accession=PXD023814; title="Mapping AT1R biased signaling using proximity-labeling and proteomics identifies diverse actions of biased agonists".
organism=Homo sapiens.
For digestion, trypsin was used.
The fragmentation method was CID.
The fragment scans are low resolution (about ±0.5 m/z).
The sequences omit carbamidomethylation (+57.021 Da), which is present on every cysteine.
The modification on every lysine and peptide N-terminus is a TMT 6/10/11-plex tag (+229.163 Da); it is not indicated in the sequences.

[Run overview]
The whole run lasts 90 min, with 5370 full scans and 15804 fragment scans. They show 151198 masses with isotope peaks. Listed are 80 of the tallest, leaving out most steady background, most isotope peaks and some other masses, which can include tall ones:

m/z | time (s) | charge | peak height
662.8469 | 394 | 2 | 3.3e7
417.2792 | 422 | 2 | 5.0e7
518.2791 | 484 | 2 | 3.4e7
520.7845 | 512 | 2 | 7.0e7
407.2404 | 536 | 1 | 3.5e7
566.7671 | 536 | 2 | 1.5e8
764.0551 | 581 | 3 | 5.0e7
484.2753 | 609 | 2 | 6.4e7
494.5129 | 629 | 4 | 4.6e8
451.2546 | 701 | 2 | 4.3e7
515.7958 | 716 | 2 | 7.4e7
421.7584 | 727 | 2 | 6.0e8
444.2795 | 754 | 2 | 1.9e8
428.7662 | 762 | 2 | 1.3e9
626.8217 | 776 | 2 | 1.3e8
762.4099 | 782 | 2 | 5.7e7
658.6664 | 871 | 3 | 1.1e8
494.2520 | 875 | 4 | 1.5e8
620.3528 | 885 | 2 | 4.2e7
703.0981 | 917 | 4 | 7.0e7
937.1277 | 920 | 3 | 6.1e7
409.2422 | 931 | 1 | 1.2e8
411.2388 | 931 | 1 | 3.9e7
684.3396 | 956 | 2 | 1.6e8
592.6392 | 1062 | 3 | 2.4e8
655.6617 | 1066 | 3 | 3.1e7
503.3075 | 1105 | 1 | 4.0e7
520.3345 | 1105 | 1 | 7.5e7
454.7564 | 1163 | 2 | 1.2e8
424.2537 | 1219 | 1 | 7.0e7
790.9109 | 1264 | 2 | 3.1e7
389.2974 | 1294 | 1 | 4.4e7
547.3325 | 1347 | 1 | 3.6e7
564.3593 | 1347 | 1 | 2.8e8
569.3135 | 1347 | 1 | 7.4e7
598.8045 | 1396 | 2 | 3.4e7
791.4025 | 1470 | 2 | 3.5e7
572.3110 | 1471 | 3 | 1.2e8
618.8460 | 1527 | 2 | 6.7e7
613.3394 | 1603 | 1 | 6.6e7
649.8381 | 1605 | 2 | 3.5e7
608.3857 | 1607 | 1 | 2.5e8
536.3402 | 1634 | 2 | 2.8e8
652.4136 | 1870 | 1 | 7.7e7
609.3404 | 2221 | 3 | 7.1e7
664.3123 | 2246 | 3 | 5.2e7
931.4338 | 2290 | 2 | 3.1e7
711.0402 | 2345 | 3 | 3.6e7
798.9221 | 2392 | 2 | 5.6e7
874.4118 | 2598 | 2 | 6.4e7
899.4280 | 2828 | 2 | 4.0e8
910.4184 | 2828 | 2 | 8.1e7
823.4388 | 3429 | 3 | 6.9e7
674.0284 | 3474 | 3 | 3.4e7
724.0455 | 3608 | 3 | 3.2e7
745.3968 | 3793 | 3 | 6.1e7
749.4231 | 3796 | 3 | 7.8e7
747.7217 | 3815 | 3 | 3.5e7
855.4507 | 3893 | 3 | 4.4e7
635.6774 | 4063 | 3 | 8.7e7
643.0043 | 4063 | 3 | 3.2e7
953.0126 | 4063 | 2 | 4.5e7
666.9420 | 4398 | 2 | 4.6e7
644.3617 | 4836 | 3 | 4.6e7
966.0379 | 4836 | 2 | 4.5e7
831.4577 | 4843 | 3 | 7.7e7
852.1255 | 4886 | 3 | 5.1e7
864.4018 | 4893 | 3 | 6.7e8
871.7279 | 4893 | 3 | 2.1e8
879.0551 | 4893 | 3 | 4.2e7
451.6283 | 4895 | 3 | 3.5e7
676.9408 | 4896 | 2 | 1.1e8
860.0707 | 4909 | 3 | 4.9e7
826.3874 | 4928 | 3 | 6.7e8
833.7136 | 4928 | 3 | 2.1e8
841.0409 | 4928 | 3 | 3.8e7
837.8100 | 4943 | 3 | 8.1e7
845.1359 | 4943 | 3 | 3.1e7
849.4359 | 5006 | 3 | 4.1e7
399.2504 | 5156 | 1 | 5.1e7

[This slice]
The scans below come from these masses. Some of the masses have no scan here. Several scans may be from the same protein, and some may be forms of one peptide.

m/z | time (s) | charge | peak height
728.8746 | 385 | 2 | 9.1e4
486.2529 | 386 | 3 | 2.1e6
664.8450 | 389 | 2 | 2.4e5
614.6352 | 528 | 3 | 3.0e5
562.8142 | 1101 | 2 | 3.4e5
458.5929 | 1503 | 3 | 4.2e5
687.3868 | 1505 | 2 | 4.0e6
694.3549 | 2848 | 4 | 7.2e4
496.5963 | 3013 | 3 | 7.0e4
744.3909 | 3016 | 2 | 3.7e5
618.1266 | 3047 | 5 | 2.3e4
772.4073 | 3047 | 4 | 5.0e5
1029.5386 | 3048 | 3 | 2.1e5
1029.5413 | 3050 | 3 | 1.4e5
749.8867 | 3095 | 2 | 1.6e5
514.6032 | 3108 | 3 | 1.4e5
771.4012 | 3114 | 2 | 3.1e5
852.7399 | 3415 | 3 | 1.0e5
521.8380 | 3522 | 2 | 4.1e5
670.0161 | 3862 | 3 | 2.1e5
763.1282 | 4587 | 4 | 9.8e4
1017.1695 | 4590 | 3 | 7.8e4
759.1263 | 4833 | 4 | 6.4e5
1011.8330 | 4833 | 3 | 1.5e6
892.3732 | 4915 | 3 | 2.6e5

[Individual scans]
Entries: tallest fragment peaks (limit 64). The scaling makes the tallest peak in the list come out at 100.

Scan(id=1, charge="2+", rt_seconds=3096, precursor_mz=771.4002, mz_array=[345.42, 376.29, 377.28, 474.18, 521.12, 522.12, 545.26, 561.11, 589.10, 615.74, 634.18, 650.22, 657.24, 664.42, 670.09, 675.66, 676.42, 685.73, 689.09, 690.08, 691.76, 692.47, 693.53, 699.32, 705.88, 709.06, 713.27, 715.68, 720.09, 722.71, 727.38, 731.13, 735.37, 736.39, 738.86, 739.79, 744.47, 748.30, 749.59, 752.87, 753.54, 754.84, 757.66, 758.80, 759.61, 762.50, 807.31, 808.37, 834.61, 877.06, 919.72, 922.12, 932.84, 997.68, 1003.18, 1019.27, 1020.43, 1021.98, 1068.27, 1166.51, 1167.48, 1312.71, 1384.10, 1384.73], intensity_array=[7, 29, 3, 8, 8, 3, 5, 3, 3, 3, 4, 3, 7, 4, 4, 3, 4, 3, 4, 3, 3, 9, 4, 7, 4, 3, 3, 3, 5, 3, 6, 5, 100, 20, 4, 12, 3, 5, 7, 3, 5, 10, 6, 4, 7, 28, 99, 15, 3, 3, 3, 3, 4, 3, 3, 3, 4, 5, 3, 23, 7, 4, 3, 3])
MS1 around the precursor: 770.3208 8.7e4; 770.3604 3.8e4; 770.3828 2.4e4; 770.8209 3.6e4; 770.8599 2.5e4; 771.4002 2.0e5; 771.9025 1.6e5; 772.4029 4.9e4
Ion assignments: 376.29 y1, 735.37 y4, 545.26 b3, 692.47 b4, 807.31 b5, 1166.51 b8, 762.50 precursor-H2O^2, 377.28 y1 iso1, 693.53 b4 iso1, 736.39 y4 iso1, 808.37 b5 iso1, 1167.48 b8 iso1
Top hit: DEAFDPFDK
Chance of being right: 0.99
Runners-up: none in contention
Protein: 1-phosphatidylinositol 4,5-bisphosphate phosphodiesterase gamma-1 (PLCG1, P19174)

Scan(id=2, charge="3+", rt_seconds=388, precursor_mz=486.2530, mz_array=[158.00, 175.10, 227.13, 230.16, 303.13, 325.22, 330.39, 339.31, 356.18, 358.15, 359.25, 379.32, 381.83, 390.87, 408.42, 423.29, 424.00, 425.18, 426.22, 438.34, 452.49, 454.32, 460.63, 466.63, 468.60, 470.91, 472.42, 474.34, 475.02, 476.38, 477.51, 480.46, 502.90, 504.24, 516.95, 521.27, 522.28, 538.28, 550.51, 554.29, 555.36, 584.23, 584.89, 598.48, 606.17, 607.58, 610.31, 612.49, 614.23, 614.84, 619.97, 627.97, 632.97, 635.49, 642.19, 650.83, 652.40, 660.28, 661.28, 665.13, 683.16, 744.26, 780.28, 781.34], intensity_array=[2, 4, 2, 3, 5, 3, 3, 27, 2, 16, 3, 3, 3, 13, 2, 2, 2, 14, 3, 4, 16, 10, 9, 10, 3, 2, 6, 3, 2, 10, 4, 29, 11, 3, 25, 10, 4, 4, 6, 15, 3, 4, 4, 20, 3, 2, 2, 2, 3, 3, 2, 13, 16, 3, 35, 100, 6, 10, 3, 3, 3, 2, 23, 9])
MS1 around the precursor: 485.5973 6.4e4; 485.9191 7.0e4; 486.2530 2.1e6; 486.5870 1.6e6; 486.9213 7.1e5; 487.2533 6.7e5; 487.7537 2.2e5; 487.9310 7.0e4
Ion assignments: 175.10 y1, 425.18 y3, 554.29 y4, 780.28 y6, 390.87 y6^2, 358.15 b1, 521.27 b2, 339.31 b3^2, 452.49 b5^2, 516.95 b6^2, 598.48 b7^2, 642.19 b8^2, 504.24 b2-NH3, 660.28 b3-NH3, 632.97 b8-H2O^2, 480.46 precursor-H2O^3, 359.25 b1 iso1, 426.22 y3 iso1, 522.28 b2 iso1, 555.36 y4 iso1, 661.28 b3-NH3 iso1, 781.34 y6 iso1
Top hit: QYRPEEYSR
Chance of being right: 0.99
Runners-up: none in contention
Protein: Disks large homolog 1 (DLG1, Q12959) (or a close relative)

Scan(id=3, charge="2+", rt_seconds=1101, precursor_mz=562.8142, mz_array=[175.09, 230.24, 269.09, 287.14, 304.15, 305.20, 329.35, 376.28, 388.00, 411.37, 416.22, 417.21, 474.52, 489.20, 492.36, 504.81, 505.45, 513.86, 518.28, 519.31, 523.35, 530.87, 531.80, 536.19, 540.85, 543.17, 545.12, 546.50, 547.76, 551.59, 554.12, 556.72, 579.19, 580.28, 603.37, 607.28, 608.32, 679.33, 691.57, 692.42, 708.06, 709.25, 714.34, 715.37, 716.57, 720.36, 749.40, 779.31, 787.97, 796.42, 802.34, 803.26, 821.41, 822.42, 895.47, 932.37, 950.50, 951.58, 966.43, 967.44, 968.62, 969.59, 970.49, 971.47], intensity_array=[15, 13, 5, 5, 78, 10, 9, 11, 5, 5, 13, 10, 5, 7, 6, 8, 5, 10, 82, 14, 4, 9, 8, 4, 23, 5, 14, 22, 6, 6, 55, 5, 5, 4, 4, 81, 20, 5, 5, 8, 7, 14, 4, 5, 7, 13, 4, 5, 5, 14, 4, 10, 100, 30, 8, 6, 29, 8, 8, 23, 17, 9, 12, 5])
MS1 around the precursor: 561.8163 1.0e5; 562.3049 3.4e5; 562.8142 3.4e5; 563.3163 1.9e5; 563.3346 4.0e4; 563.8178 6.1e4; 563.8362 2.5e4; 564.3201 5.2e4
Ion assignments: 175.09 y1, 304.15 y2, 518.28 y4, 796.42 y6, 329.35 b1, 492.36 b2, 607.28 b3, 720.36 b4, 821.41 b5, 950.50 b6, 287.14 y2-NH3, 779.31 y6-NH3, 692.42 a4, 554.12 precursor-H2O^2, 519.31 y4 iso1, 608.32 b3 iso1, 822.42 b5 iso1, 951.58 b6 iso1
Top hit: VYDITER
Chance of being right: 0.98
Runners-up: none in contention
Protein: Putative RNA polymerase II subunit B1 CTD phosphatase RPAP2 (RPAP2, Q8IXW5)

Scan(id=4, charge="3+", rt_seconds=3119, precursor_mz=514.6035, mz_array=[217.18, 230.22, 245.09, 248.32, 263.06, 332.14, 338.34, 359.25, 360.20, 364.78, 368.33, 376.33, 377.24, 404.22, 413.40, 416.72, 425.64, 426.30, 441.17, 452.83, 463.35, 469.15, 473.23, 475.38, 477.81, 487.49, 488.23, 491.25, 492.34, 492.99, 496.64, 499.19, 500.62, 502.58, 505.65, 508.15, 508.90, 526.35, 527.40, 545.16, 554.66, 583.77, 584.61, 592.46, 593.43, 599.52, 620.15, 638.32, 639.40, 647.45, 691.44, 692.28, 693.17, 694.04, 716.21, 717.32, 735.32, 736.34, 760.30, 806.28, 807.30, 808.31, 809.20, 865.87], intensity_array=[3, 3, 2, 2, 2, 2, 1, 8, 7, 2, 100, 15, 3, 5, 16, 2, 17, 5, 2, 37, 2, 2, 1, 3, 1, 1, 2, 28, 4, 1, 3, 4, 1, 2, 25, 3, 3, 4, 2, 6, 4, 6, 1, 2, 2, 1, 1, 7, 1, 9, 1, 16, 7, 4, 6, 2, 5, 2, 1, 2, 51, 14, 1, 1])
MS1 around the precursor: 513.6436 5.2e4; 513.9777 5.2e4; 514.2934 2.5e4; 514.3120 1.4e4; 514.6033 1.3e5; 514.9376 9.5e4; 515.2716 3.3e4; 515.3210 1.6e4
The same neutral mass as scan 1, at another charge and at about the same time. Shared peaks include scan 1's b3, b4, b5, y1 and y4.
Ion assignments: 376.33 y1, 491.25 y2, 638.32 y3, 735.32 y4, 368.33 y4^2, 425.64 y5^2, 499.19 y6^2, 545.16 b3, 692.28 b4, 807.30 b5, 404.22 b5^2, 452.83 b6^2, 583.77 b8^2, 377.24 y1 iso1, 492.34 y2 iso1, 639.40 y3 iso1, 693.17 b4 iso1, 736.34 y4 iso1, 808.31 b5 iso1
Top hit: DEAFDPFDK
Chance of being right: 0.99
Runners-up: none in contention
Protein: 1-phosphatidylinositol 4,5-bisphosphate phosphodiesterase gamma-1 (PLCG1, P19174)

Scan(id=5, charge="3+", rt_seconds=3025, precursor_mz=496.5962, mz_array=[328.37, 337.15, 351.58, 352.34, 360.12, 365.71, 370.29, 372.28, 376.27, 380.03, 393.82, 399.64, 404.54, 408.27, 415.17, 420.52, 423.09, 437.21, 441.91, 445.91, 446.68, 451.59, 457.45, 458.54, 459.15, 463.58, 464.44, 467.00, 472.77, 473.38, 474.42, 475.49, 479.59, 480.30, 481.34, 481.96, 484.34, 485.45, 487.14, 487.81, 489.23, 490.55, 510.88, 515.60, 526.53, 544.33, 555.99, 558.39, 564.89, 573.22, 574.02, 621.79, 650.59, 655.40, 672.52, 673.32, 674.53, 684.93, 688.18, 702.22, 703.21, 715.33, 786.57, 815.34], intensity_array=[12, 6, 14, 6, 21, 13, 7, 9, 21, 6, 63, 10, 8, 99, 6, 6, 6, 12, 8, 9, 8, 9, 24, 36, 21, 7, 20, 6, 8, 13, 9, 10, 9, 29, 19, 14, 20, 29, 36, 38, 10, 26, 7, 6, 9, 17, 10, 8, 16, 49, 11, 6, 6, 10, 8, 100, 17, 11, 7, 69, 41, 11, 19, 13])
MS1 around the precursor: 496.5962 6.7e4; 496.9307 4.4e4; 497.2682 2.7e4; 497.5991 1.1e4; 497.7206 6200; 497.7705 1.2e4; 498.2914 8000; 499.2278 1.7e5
Ion assignments: 360.12 y3, 459.15 y4, 573.22 y5, 702.22 y6, 351.58 y6^2, 815.34 y7, 408.27 y7^2, 472.77 y8^2, 544.33 b3, 673.32 b4, 393.82 b5^2, 458.54 b6^2, 564.89 b8^2, 490.55 precursor-H2O^3, 703.21 y6 iso1
Top hit: NLSEIENVHGF
Chance of being right: 0.99
Runners-up: none in contention
Protein: Disks large homolog 1 (DLG1, Q12959)

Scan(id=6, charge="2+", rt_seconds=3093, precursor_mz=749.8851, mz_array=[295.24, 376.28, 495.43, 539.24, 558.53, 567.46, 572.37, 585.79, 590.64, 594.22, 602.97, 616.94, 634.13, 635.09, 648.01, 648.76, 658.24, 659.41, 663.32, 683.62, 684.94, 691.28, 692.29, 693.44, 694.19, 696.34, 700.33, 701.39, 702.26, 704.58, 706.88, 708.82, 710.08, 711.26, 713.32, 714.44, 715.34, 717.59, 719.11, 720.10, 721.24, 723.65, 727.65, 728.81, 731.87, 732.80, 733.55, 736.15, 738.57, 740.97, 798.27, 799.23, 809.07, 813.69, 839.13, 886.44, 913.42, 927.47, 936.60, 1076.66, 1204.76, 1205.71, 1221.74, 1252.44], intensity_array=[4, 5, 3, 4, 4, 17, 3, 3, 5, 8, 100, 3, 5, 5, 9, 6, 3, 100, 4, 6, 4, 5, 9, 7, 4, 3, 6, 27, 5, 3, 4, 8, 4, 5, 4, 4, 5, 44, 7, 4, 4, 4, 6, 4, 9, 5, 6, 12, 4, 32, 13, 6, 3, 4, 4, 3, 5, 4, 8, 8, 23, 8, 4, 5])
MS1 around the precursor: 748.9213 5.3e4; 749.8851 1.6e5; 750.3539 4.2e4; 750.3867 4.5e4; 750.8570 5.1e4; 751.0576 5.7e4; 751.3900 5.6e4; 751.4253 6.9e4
Ion assignments: 295.24 y2, 798.27 y7, 927.47 y8, 572.37 b4, 913.42 b7, 1076.66 b8, 1204.76 b10, 701.39 y6 or b5, 740.97 precursor-H2O^2, 799.23 y7 iso1, 1205.71 b10 iso1
Top hit: IGTAEPDYGALY
Chance of being right: 0.99
Runners-up: none in contention
Protein: 1-phosphatidylinositol 4,5-bisphosphate phosphodiesterase gamma-1 (PLCG1, P19174)

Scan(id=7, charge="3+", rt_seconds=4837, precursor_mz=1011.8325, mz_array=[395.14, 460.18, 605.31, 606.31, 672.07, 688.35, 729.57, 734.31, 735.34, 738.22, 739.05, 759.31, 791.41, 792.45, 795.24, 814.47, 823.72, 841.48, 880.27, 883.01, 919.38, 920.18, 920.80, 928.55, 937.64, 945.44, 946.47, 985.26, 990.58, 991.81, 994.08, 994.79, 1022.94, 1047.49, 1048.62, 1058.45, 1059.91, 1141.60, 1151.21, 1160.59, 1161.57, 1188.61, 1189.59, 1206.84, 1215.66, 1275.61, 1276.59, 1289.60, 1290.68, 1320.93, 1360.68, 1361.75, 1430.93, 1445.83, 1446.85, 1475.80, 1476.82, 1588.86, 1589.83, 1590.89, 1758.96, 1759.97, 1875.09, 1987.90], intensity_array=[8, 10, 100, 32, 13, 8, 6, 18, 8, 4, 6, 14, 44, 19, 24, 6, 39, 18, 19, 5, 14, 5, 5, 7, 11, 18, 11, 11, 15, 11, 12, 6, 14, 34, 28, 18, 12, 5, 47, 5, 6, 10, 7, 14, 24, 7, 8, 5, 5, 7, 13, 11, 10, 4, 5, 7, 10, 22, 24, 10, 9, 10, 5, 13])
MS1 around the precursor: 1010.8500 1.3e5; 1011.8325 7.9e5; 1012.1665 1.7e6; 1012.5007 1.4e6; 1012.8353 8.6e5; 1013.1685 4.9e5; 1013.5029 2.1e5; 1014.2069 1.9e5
Ion assignments: 395.14 y3, 605.31 y5, 734.31 y6, 791.41 y7, 919.38 y8, 990.58 y9, 1047.49 y10, 1160.59 y11, 1275.61 y12, 1445.83 y14, 688.35 b4, 759.31 b5, 945.44 b6, 1188.61 b8, 1289.60 b9, 1360.68 b10, 1475.80 b11, 1588.86 b12, 823.72 b13^2, 1758.96 b14, 880.27 b14^2, 937.64 b15^2, 994.08 b16^2, 1022.94 b17^2, 1058.45 b18^2, 814.47 b13-H2O^2, 928.55 b15-H2O^2, 1141.60 b20-H2O^2, 460.18 b2 or y8^2, 606.31 y5 iso1, 735.34 y6 iso1, 792.45 y7 iso1, 946.47 b6 iso1, 1048.62 y10 iso1, 1189.59 b8 iso1, 1290.68 b9 iso1, 1361.75 b10 iso1, 1446.85 y14 iso1, 1589.83 b12 iso1, 1759.97 b14 iso1
Top hit: TEPMAWNETADLGLDIGAQGEPLGYR
Chance of being right: 0.99
Runners-up: none in contention
Protein: Catenin beta-1 (CTNNB1, P35222)

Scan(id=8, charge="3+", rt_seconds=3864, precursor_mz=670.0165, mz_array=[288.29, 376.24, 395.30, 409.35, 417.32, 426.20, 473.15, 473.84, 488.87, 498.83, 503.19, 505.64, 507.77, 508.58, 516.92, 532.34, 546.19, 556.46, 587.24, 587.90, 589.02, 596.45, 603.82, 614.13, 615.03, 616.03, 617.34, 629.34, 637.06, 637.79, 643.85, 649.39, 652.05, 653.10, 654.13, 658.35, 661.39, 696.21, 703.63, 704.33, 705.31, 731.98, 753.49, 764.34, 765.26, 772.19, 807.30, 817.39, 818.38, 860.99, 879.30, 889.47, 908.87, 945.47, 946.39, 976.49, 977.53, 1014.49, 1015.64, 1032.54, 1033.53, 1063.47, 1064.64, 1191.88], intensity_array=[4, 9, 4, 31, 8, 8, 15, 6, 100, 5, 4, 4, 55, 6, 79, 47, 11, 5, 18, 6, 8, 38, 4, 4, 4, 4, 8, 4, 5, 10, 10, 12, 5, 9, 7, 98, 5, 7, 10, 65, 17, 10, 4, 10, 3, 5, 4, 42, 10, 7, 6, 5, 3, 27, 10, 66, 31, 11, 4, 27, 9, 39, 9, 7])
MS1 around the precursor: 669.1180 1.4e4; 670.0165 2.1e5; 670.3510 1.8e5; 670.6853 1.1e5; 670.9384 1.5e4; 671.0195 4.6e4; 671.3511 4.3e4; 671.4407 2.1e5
Ion assignments: 288.29 y2, 417.32 y3, 546.19 y4, 617.34 y5, 764.34 y6, 879.30 y7, 976.49 y8, 488.87 y8^2, 1063.47 y9, 532.34 y9^2, 596.45 y10^2, 653.10 y11^2, 426.20 b2, 704.33 b4, 817.39 b5, 409.35 b5^2, 945.47 b6, 1032.54 b7, 516.92 b7^2, 696.21 b10^2, 731.98 b11^2, 860.99 b13^2, 587.24 y10-H2O^2, 643.85 y11-H2O^2, 1014.49 b7-H2O, 507.77 b7-H2O^2, 705.31 b4 iso1, 765.26 y6 iso1, 818.38 b5 iso1, 946.39 b6 iso1, 977.53 y8 iso1, 1015.64 b7-H2O iso1, 1033.53 b7 iso1, 1064.64 y9 iso1
Top hit: PVYDIQSPDFAEELR
Chance of being right: 0.99
Runners-up: none in contention
Protein: Protein scribble homolog (SCRIB, Q14160)

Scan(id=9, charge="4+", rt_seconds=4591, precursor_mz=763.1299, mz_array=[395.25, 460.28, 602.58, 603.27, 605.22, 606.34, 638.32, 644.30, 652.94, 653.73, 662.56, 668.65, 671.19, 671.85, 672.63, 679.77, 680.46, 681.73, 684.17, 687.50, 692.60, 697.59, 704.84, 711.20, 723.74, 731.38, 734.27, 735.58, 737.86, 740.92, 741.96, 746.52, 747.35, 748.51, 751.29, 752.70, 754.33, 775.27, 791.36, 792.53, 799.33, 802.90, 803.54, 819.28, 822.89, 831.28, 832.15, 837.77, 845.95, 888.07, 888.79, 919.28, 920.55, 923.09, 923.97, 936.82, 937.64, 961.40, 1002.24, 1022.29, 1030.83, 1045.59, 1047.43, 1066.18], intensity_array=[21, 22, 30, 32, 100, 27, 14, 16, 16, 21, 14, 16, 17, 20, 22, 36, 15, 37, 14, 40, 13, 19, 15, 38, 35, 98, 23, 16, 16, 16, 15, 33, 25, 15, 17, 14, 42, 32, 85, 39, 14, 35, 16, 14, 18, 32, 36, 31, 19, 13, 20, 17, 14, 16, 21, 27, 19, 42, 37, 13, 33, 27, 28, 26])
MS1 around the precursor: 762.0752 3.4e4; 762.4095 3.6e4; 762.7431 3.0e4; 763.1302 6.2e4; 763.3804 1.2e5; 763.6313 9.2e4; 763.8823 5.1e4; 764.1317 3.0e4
Against scan 7, the neutral mass is about 16.01 Da heavier. The peaks in common include that scan's y3, y5, y6, y7, y8 and y10. Moved by the same mass, divided by the ion's charge: scan 7's b5 to 775.27, b6 to 961.40, b13^2 to 831.28, b14^2 to 888.07, b16^2 to 1002.24.
Ion assignments: 395.25 y3, 605.22 y5, 734.27 y6, 791.36 y7, 919.28 y8, 1047.43 y10, 638.32 y12^2, 723.74 y14^2, 837.77 y16^2, 775.27 b5, 961.40 b6, 831.28 b13^2, 888.07 b14^2, 1002.24 b16^2, 1030.83 b17^2, 1066.18 b18^2, 460.28 y8^2 or b2, 606.34 y5 iso1, 792.53 y7 iso1
Top hit: TEPM(+15.99)AWNETADLGLDIGAQGEPLGYR
Chance of being right: 0.99
Runners-up: none in contention
Protein: Catenin beta-1 (CTNNB1, P35222)

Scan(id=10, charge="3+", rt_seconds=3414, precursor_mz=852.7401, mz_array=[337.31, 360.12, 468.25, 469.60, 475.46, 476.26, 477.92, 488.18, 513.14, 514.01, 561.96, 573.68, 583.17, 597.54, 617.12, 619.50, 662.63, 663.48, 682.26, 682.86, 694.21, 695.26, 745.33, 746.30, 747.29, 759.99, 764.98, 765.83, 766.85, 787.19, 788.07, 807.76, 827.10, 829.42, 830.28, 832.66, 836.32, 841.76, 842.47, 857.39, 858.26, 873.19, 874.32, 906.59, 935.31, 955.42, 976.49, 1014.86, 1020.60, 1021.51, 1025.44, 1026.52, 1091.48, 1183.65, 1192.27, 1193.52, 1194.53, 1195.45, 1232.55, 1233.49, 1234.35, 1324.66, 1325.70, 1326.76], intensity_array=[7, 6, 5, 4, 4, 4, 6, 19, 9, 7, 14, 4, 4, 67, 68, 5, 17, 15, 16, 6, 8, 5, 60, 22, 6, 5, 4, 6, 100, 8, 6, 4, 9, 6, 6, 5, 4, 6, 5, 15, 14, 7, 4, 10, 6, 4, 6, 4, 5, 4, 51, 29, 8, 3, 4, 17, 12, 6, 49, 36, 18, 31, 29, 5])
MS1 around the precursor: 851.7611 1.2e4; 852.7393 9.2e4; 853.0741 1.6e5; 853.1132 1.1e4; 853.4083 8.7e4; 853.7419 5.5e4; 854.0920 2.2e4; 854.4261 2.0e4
Ion assignments: 476.26 y4, 745.33 y7, 1020.60 y9, 1232.55 y11, 617.12 y11^2, 682.26 y12^2, 766.85 y14^2, 694.21 b4, 857.39 b5, 1025.44 b7, 561.96 b8^2, 1193.52 b9, 597.54 b9^2, 1324.66 b10, 662.63 b10^2, 842.47 b13^2, 906.59 b14^2, 1091.48 b18^2, 746.30 y7 iso1, 1026.52 b7 iso1, 1194.53 b9 iso1, 1233.49 y11 iso1, 1325.70 b10 iso1
Top hit: DYEGYPAPAMPDFQPGDTTVR
Chance of being right: 0.90
Runners-up: none in contention
Protein: Very large A-kinase anchor protein (CRYBG3, Q68DQ2)

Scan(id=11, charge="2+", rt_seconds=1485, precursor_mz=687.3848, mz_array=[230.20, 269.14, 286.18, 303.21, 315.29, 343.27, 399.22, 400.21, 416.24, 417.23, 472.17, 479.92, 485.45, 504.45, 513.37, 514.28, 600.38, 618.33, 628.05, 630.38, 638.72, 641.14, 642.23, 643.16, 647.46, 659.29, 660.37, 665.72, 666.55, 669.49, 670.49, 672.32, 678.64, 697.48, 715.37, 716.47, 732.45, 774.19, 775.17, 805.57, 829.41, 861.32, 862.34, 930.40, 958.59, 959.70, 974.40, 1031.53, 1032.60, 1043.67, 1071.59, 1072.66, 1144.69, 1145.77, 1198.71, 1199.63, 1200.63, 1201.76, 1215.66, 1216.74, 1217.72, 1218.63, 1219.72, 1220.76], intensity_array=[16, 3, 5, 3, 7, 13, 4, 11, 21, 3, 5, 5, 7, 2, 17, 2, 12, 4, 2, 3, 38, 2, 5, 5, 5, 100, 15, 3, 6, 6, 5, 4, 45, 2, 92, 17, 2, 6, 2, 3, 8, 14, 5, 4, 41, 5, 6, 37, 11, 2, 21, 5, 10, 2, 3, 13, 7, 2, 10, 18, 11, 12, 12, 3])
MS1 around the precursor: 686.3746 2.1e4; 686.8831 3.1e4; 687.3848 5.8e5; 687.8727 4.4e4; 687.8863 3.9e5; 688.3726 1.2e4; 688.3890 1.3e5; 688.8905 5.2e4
Ion assignments: 303.21 y2, 416.24 y3, 659.29 y5, 861.32 y7, 974.40 y8, 1031.53 y9, 343.27 b1, 400.21 b2, 513.37 b3, 600.38 b4, 715.37 b5, 829.41 b6, 958.59 b7, 1071.59 b8, 1199.63 b9, 286.18 y2-NH3, 399.22 y3-NH3, 642.23 y5-NH3, 697.48 b5-H2O, 315.29 a1, 485.45 a3, 678.64 precursor-H2O^2, 417.23 y3 iso1, 514.28 b3 iso1, 660.37 y5 iso1, 716.47 b5 iso1, 862.34 y7 iso1, 959.70 b7 iso1, 1032.60 y9 iso1, 1072.66 b8 iso1, 1200.63 b9 iso1
Top hit: LGLSDNEIQR
Chance of being right: 0.99
Runners-up: none in contention
Protein: Protein scribble homolog (SCRIB, Q14160) (or a close relative)

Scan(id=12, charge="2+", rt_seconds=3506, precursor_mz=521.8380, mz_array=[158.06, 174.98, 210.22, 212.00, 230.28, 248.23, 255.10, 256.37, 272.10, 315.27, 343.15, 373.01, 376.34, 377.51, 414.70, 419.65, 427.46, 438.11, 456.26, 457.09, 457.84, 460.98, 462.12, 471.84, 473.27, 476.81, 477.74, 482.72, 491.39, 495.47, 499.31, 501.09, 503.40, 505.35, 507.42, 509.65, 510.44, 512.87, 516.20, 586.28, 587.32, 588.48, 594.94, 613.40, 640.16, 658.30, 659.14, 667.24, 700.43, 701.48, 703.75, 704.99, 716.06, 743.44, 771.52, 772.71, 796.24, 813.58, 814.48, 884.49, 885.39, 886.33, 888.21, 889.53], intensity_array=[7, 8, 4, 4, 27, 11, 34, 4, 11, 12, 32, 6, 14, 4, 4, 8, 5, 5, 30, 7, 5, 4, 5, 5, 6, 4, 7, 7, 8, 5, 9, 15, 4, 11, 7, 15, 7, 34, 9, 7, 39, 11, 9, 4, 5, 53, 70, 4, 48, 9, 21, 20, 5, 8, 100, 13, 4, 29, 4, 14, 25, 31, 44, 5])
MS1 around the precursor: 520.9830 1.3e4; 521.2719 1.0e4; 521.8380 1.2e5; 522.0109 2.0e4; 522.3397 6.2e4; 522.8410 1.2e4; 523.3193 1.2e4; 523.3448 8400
Ion assignments: 174.98 y1, 272.10 y2, 700.43 y6, 343.15 b1, 658.30 b4, 771.52 b5, 158.06 y1-NH3, 255.10 y2-NH3, 315.27 a1, 743.44 a5, 456.26 y4 or b2, 587.32 y5 or b3, 512.87 precursor-H2O^2, 701.48 y6 iso1, 772.71 b5 iso1
Top hit: LLMALPR
Chance of being right: 0.98
Runners-up: none in contention
Protein: Protein scribble homolog (SCRIB, Q14160)

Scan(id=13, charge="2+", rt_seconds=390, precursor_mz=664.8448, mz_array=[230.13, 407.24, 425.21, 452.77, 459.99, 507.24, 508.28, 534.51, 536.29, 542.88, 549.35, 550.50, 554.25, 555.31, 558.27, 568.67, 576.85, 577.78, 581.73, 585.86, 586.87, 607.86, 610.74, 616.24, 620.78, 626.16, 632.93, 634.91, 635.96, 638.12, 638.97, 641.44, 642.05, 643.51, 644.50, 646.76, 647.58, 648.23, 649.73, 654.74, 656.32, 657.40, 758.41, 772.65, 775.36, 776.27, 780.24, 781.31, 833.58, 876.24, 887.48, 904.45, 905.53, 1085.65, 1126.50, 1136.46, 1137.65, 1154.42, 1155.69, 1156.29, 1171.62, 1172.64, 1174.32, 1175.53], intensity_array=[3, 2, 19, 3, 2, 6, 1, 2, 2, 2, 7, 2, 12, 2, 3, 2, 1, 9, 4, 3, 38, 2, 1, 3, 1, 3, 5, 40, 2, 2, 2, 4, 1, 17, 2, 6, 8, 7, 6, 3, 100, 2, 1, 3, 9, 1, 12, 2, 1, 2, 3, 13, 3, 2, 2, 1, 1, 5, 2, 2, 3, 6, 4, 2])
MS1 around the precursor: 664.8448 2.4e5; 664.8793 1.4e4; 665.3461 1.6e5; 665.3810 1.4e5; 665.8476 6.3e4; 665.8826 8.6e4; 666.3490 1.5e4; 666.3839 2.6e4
Compared with scan 2, this peptide measures about 128.06 Da lighter. Shared peaks include scan 2's y3, y4 and y6. Moved by the same mass, divided by the ion's charge: that scan's b6^2 to 452.77 (b5^2 here), b8^2 to 577.78 (b7^2 here).
Ion assignments: 425.21 y3, 554.25 y4, 780.24 y6, 549.35 b2, 775.36 b4, 904.45 b5, 452.77 b5^2, 1154.42 b7, 577.78 b7^2, 536.29 y4-H2O, 887.48 b5-NH3, 656.32 precursor-H2O^2, 550.50 b2 iso1, 555.31 y4 iso1, 776.27 b4 iso1, 781.31 y6 iso1, 905.53 b5 iso1
Top hit: YRPEEYSR
Chance of being right: 0.99
Runners-up: none in contention
Protein: Disks large homolog 1 (DLG1, Q12959) (or a close relative)

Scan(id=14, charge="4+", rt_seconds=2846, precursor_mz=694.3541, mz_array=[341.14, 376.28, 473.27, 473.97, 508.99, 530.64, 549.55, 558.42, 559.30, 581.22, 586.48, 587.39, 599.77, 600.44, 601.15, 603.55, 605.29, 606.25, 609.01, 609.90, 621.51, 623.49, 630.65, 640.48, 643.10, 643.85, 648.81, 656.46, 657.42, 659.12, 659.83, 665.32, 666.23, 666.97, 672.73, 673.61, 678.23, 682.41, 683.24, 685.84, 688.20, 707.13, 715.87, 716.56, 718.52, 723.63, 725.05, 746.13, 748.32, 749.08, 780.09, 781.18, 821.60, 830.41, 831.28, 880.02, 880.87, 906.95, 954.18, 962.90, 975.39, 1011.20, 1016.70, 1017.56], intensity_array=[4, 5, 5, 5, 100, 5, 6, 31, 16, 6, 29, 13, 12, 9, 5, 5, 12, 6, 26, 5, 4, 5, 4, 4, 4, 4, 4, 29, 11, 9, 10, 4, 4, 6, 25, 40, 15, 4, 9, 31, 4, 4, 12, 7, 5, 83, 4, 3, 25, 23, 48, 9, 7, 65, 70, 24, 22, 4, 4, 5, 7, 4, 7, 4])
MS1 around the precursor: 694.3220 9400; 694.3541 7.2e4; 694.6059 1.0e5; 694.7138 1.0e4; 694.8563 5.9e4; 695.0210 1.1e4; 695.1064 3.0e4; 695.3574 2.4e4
Ion assignments: 672.73 y11^2, 723.63 y12^2, 780.09 y13^2, 830.41 y14^2, 880.02 y15^2, 605.29 b3, 831.28 b5, 558.42 b8^2, 715.87 b11^2, 341.14 y3-H2O, 606.25 b3 iso1
Top hit: M(+15.99)VEPENAVTITPLRPEDDYSPR
Chance of being right: 0.90
Runners-up: none in contention
Protein: Protein scribble homolog (SCRIB, Q14160)

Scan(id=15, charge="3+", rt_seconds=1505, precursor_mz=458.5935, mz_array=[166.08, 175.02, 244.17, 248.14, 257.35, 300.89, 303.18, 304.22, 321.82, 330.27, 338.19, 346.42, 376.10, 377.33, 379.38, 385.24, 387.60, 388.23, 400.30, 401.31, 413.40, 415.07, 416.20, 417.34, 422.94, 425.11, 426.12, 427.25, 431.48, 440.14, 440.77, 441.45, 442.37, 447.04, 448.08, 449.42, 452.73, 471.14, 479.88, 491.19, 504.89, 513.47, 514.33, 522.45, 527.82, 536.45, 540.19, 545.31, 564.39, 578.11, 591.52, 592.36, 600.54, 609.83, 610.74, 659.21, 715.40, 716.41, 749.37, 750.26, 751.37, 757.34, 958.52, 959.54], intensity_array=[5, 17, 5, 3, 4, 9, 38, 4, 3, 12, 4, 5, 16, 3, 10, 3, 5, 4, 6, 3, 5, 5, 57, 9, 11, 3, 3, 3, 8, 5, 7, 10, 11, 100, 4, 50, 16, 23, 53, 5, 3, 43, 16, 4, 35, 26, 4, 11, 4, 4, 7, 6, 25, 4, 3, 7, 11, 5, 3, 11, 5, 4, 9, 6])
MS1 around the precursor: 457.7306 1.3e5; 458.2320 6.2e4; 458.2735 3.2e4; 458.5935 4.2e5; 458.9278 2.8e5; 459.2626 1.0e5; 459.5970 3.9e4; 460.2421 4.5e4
The same neutral mass as scan 11, at another charge and at about the same time. Recurring here: scan 11's b2, b3, b5, b7, y2 and y3.
Ion assignments: 175.02 y1, 303.18 y2, 416.20 y3, 545.31 y4, 330.27 y5^2, 387.60 y6^2, 431.48 y7^2, 400.30 b2, 513.47 b3, 300.89 b4^2, 715.40 b5, 958.52 b7, 479.88 b7^2, 536.45 b8^2, 600.54 b9^2, 757.34 y6-NH3, 452.73 precursor-H2O^3, 417.34 y3 iso1, 514.33 b3 iso1, 716.41 b5 iso1, 959.54 b7 iso1
Top hit: LGLSDNEIQR
Chance of being right: 0.99
Runners-up: none in contention
Protein: Protein scribble homolog (SCRIB, Q14160) (or a close relative)

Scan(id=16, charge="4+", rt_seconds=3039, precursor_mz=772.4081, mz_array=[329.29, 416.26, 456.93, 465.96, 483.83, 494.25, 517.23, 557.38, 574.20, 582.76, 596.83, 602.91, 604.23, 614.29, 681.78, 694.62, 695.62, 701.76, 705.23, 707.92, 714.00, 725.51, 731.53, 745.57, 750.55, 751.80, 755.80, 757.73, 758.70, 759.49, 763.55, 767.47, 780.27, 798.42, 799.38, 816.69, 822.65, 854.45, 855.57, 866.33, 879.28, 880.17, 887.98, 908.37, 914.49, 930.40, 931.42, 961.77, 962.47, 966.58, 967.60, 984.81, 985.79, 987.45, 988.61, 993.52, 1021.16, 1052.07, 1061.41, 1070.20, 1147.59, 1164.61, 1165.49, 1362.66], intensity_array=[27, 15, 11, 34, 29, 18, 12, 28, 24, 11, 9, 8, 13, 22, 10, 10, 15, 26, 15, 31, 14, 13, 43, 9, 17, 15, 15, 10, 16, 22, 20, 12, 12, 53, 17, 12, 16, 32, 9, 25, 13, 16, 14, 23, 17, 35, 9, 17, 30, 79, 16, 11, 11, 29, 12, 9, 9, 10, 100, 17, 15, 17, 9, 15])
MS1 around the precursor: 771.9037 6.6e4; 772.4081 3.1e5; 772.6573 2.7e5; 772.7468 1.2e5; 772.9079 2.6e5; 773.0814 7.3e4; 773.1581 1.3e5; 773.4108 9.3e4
Ion assignments: 329.29 y3, 416.26 y4, 517.23 y5, 604.23 y6, 705.23 y7, 930.40 y9, 465.96 y9^2, 987.45 y10, 494.25 y10^2, 962.47 y19^2, 1061.41 y21^2, 614.29 b4, 798.42 b6, 966.58 b8, 1164.61 b10, 822.65 b15^2, 1070.20 b20-H2O^2, 799.38 b6 iso1, 931.42 y9 iso1, 967.60 b8 iso1, 988.61 y10 iso1, 1165.49 b10 iso1
Top hit: LAEAPSPAPTPSPTPVEDLGPQTSTSPGR
Chance of being right: 0.90
Runners-up: none in contention
Protein: Protein scribble homolog (SCRIB, Q14160)

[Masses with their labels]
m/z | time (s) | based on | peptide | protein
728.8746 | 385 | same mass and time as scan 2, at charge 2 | QYRPEEYSR | DLG1 (or a close relative)
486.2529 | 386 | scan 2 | QYRPEEYSR | DLG1 (or a close relative)
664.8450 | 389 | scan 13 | YRPEEYSR | DLG1 (or a close relative)
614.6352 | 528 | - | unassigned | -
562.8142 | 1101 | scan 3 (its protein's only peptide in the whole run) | VYDITER | RPAP2 (rests on one peptide)
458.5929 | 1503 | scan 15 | LGLSDNEIQR | SCRIB (or a close relative)
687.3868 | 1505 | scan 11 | LGLSDNEIQR | SCRIB (or a close relative)
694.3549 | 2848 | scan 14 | M(+15.99)VEPENAVTITPLRPEDDYSPR | SCRIB
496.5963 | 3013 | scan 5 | NLSEIENVHGF | DLG1
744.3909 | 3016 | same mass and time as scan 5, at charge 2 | NLSEIENVHGF | DLG1
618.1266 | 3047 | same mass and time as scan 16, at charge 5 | LAEAPSPAPTPSPTPVEDLGPQTSTSPGR | SCRIB
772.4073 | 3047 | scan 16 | LAEAPSPAPTPSPTPVEDLGPQTSTSPGR | SCRIB
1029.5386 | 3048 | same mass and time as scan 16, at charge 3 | LAEAPSPAPTPSPTPVEDLGPQTSTSPGR | SCRIB
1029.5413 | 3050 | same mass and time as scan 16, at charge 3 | LAEAPSPAPTPSPTPVEDLGPQTSTSPGR | SCRIB
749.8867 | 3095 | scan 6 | IGTAEPDYGALY | PLCG1
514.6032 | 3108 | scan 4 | DEAFDPFDK | PLCG1
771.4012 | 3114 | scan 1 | DEAFDPFDK | PLCG1
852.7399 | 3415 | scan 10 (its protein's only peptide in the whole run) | DYEGYPAPAMPDFQPGDTTVR | CRYBG3 (rests on one peptide)
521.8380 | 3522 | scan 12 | LLMALPR | SCRIB
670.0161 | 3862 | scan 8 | PVYDIQSPDFAEELR | SCRIB
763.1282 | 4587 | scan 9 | TEPM(+15.99)AWNETADLGLDIGAQGEPLGYR | CTNNB1
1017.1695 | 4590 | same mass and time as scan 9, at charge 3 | TEPM(+15.99)AWNETADLGLDIGAQGEPLGYR | CTNNB1
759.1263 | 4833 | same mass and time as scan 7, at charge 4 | TEPMAWNETADLGLDIGAQGEPLGYR | CTNNB1
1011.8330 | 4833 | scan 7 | TEPMAWNETADLGLDIGAQGEPLGYR | CTNNB1
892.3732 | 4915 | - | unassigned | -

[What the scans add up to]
- Scans 1, 4 and 6: 2 peptides of 1-phosphatidylinositol 4,5-bisphosphate phosphodiesterase gamma-1 (PLCG1, P19174). These scans cover residues 764-775 and 1071-1079 of its 1290 residues.
- Scans 2, 5 and 13: 3 peptides of Disks large homolog 1 (DLG1, Q12959). These scans cover residues 141-151 and 544-552 of its 904 residues. 2 of the peptides could also come from a close relative.
- Scans 8, 11, 12, 14, 15 and 16: 5 peptides of Protein scribble homolog (SCRIB, Q14160). These scans cover residues 64-73, 300-306, 816-837, 1536-1564 and 1585-1599 of its 1655 residues. 1 of the peptides could also come from a close relative.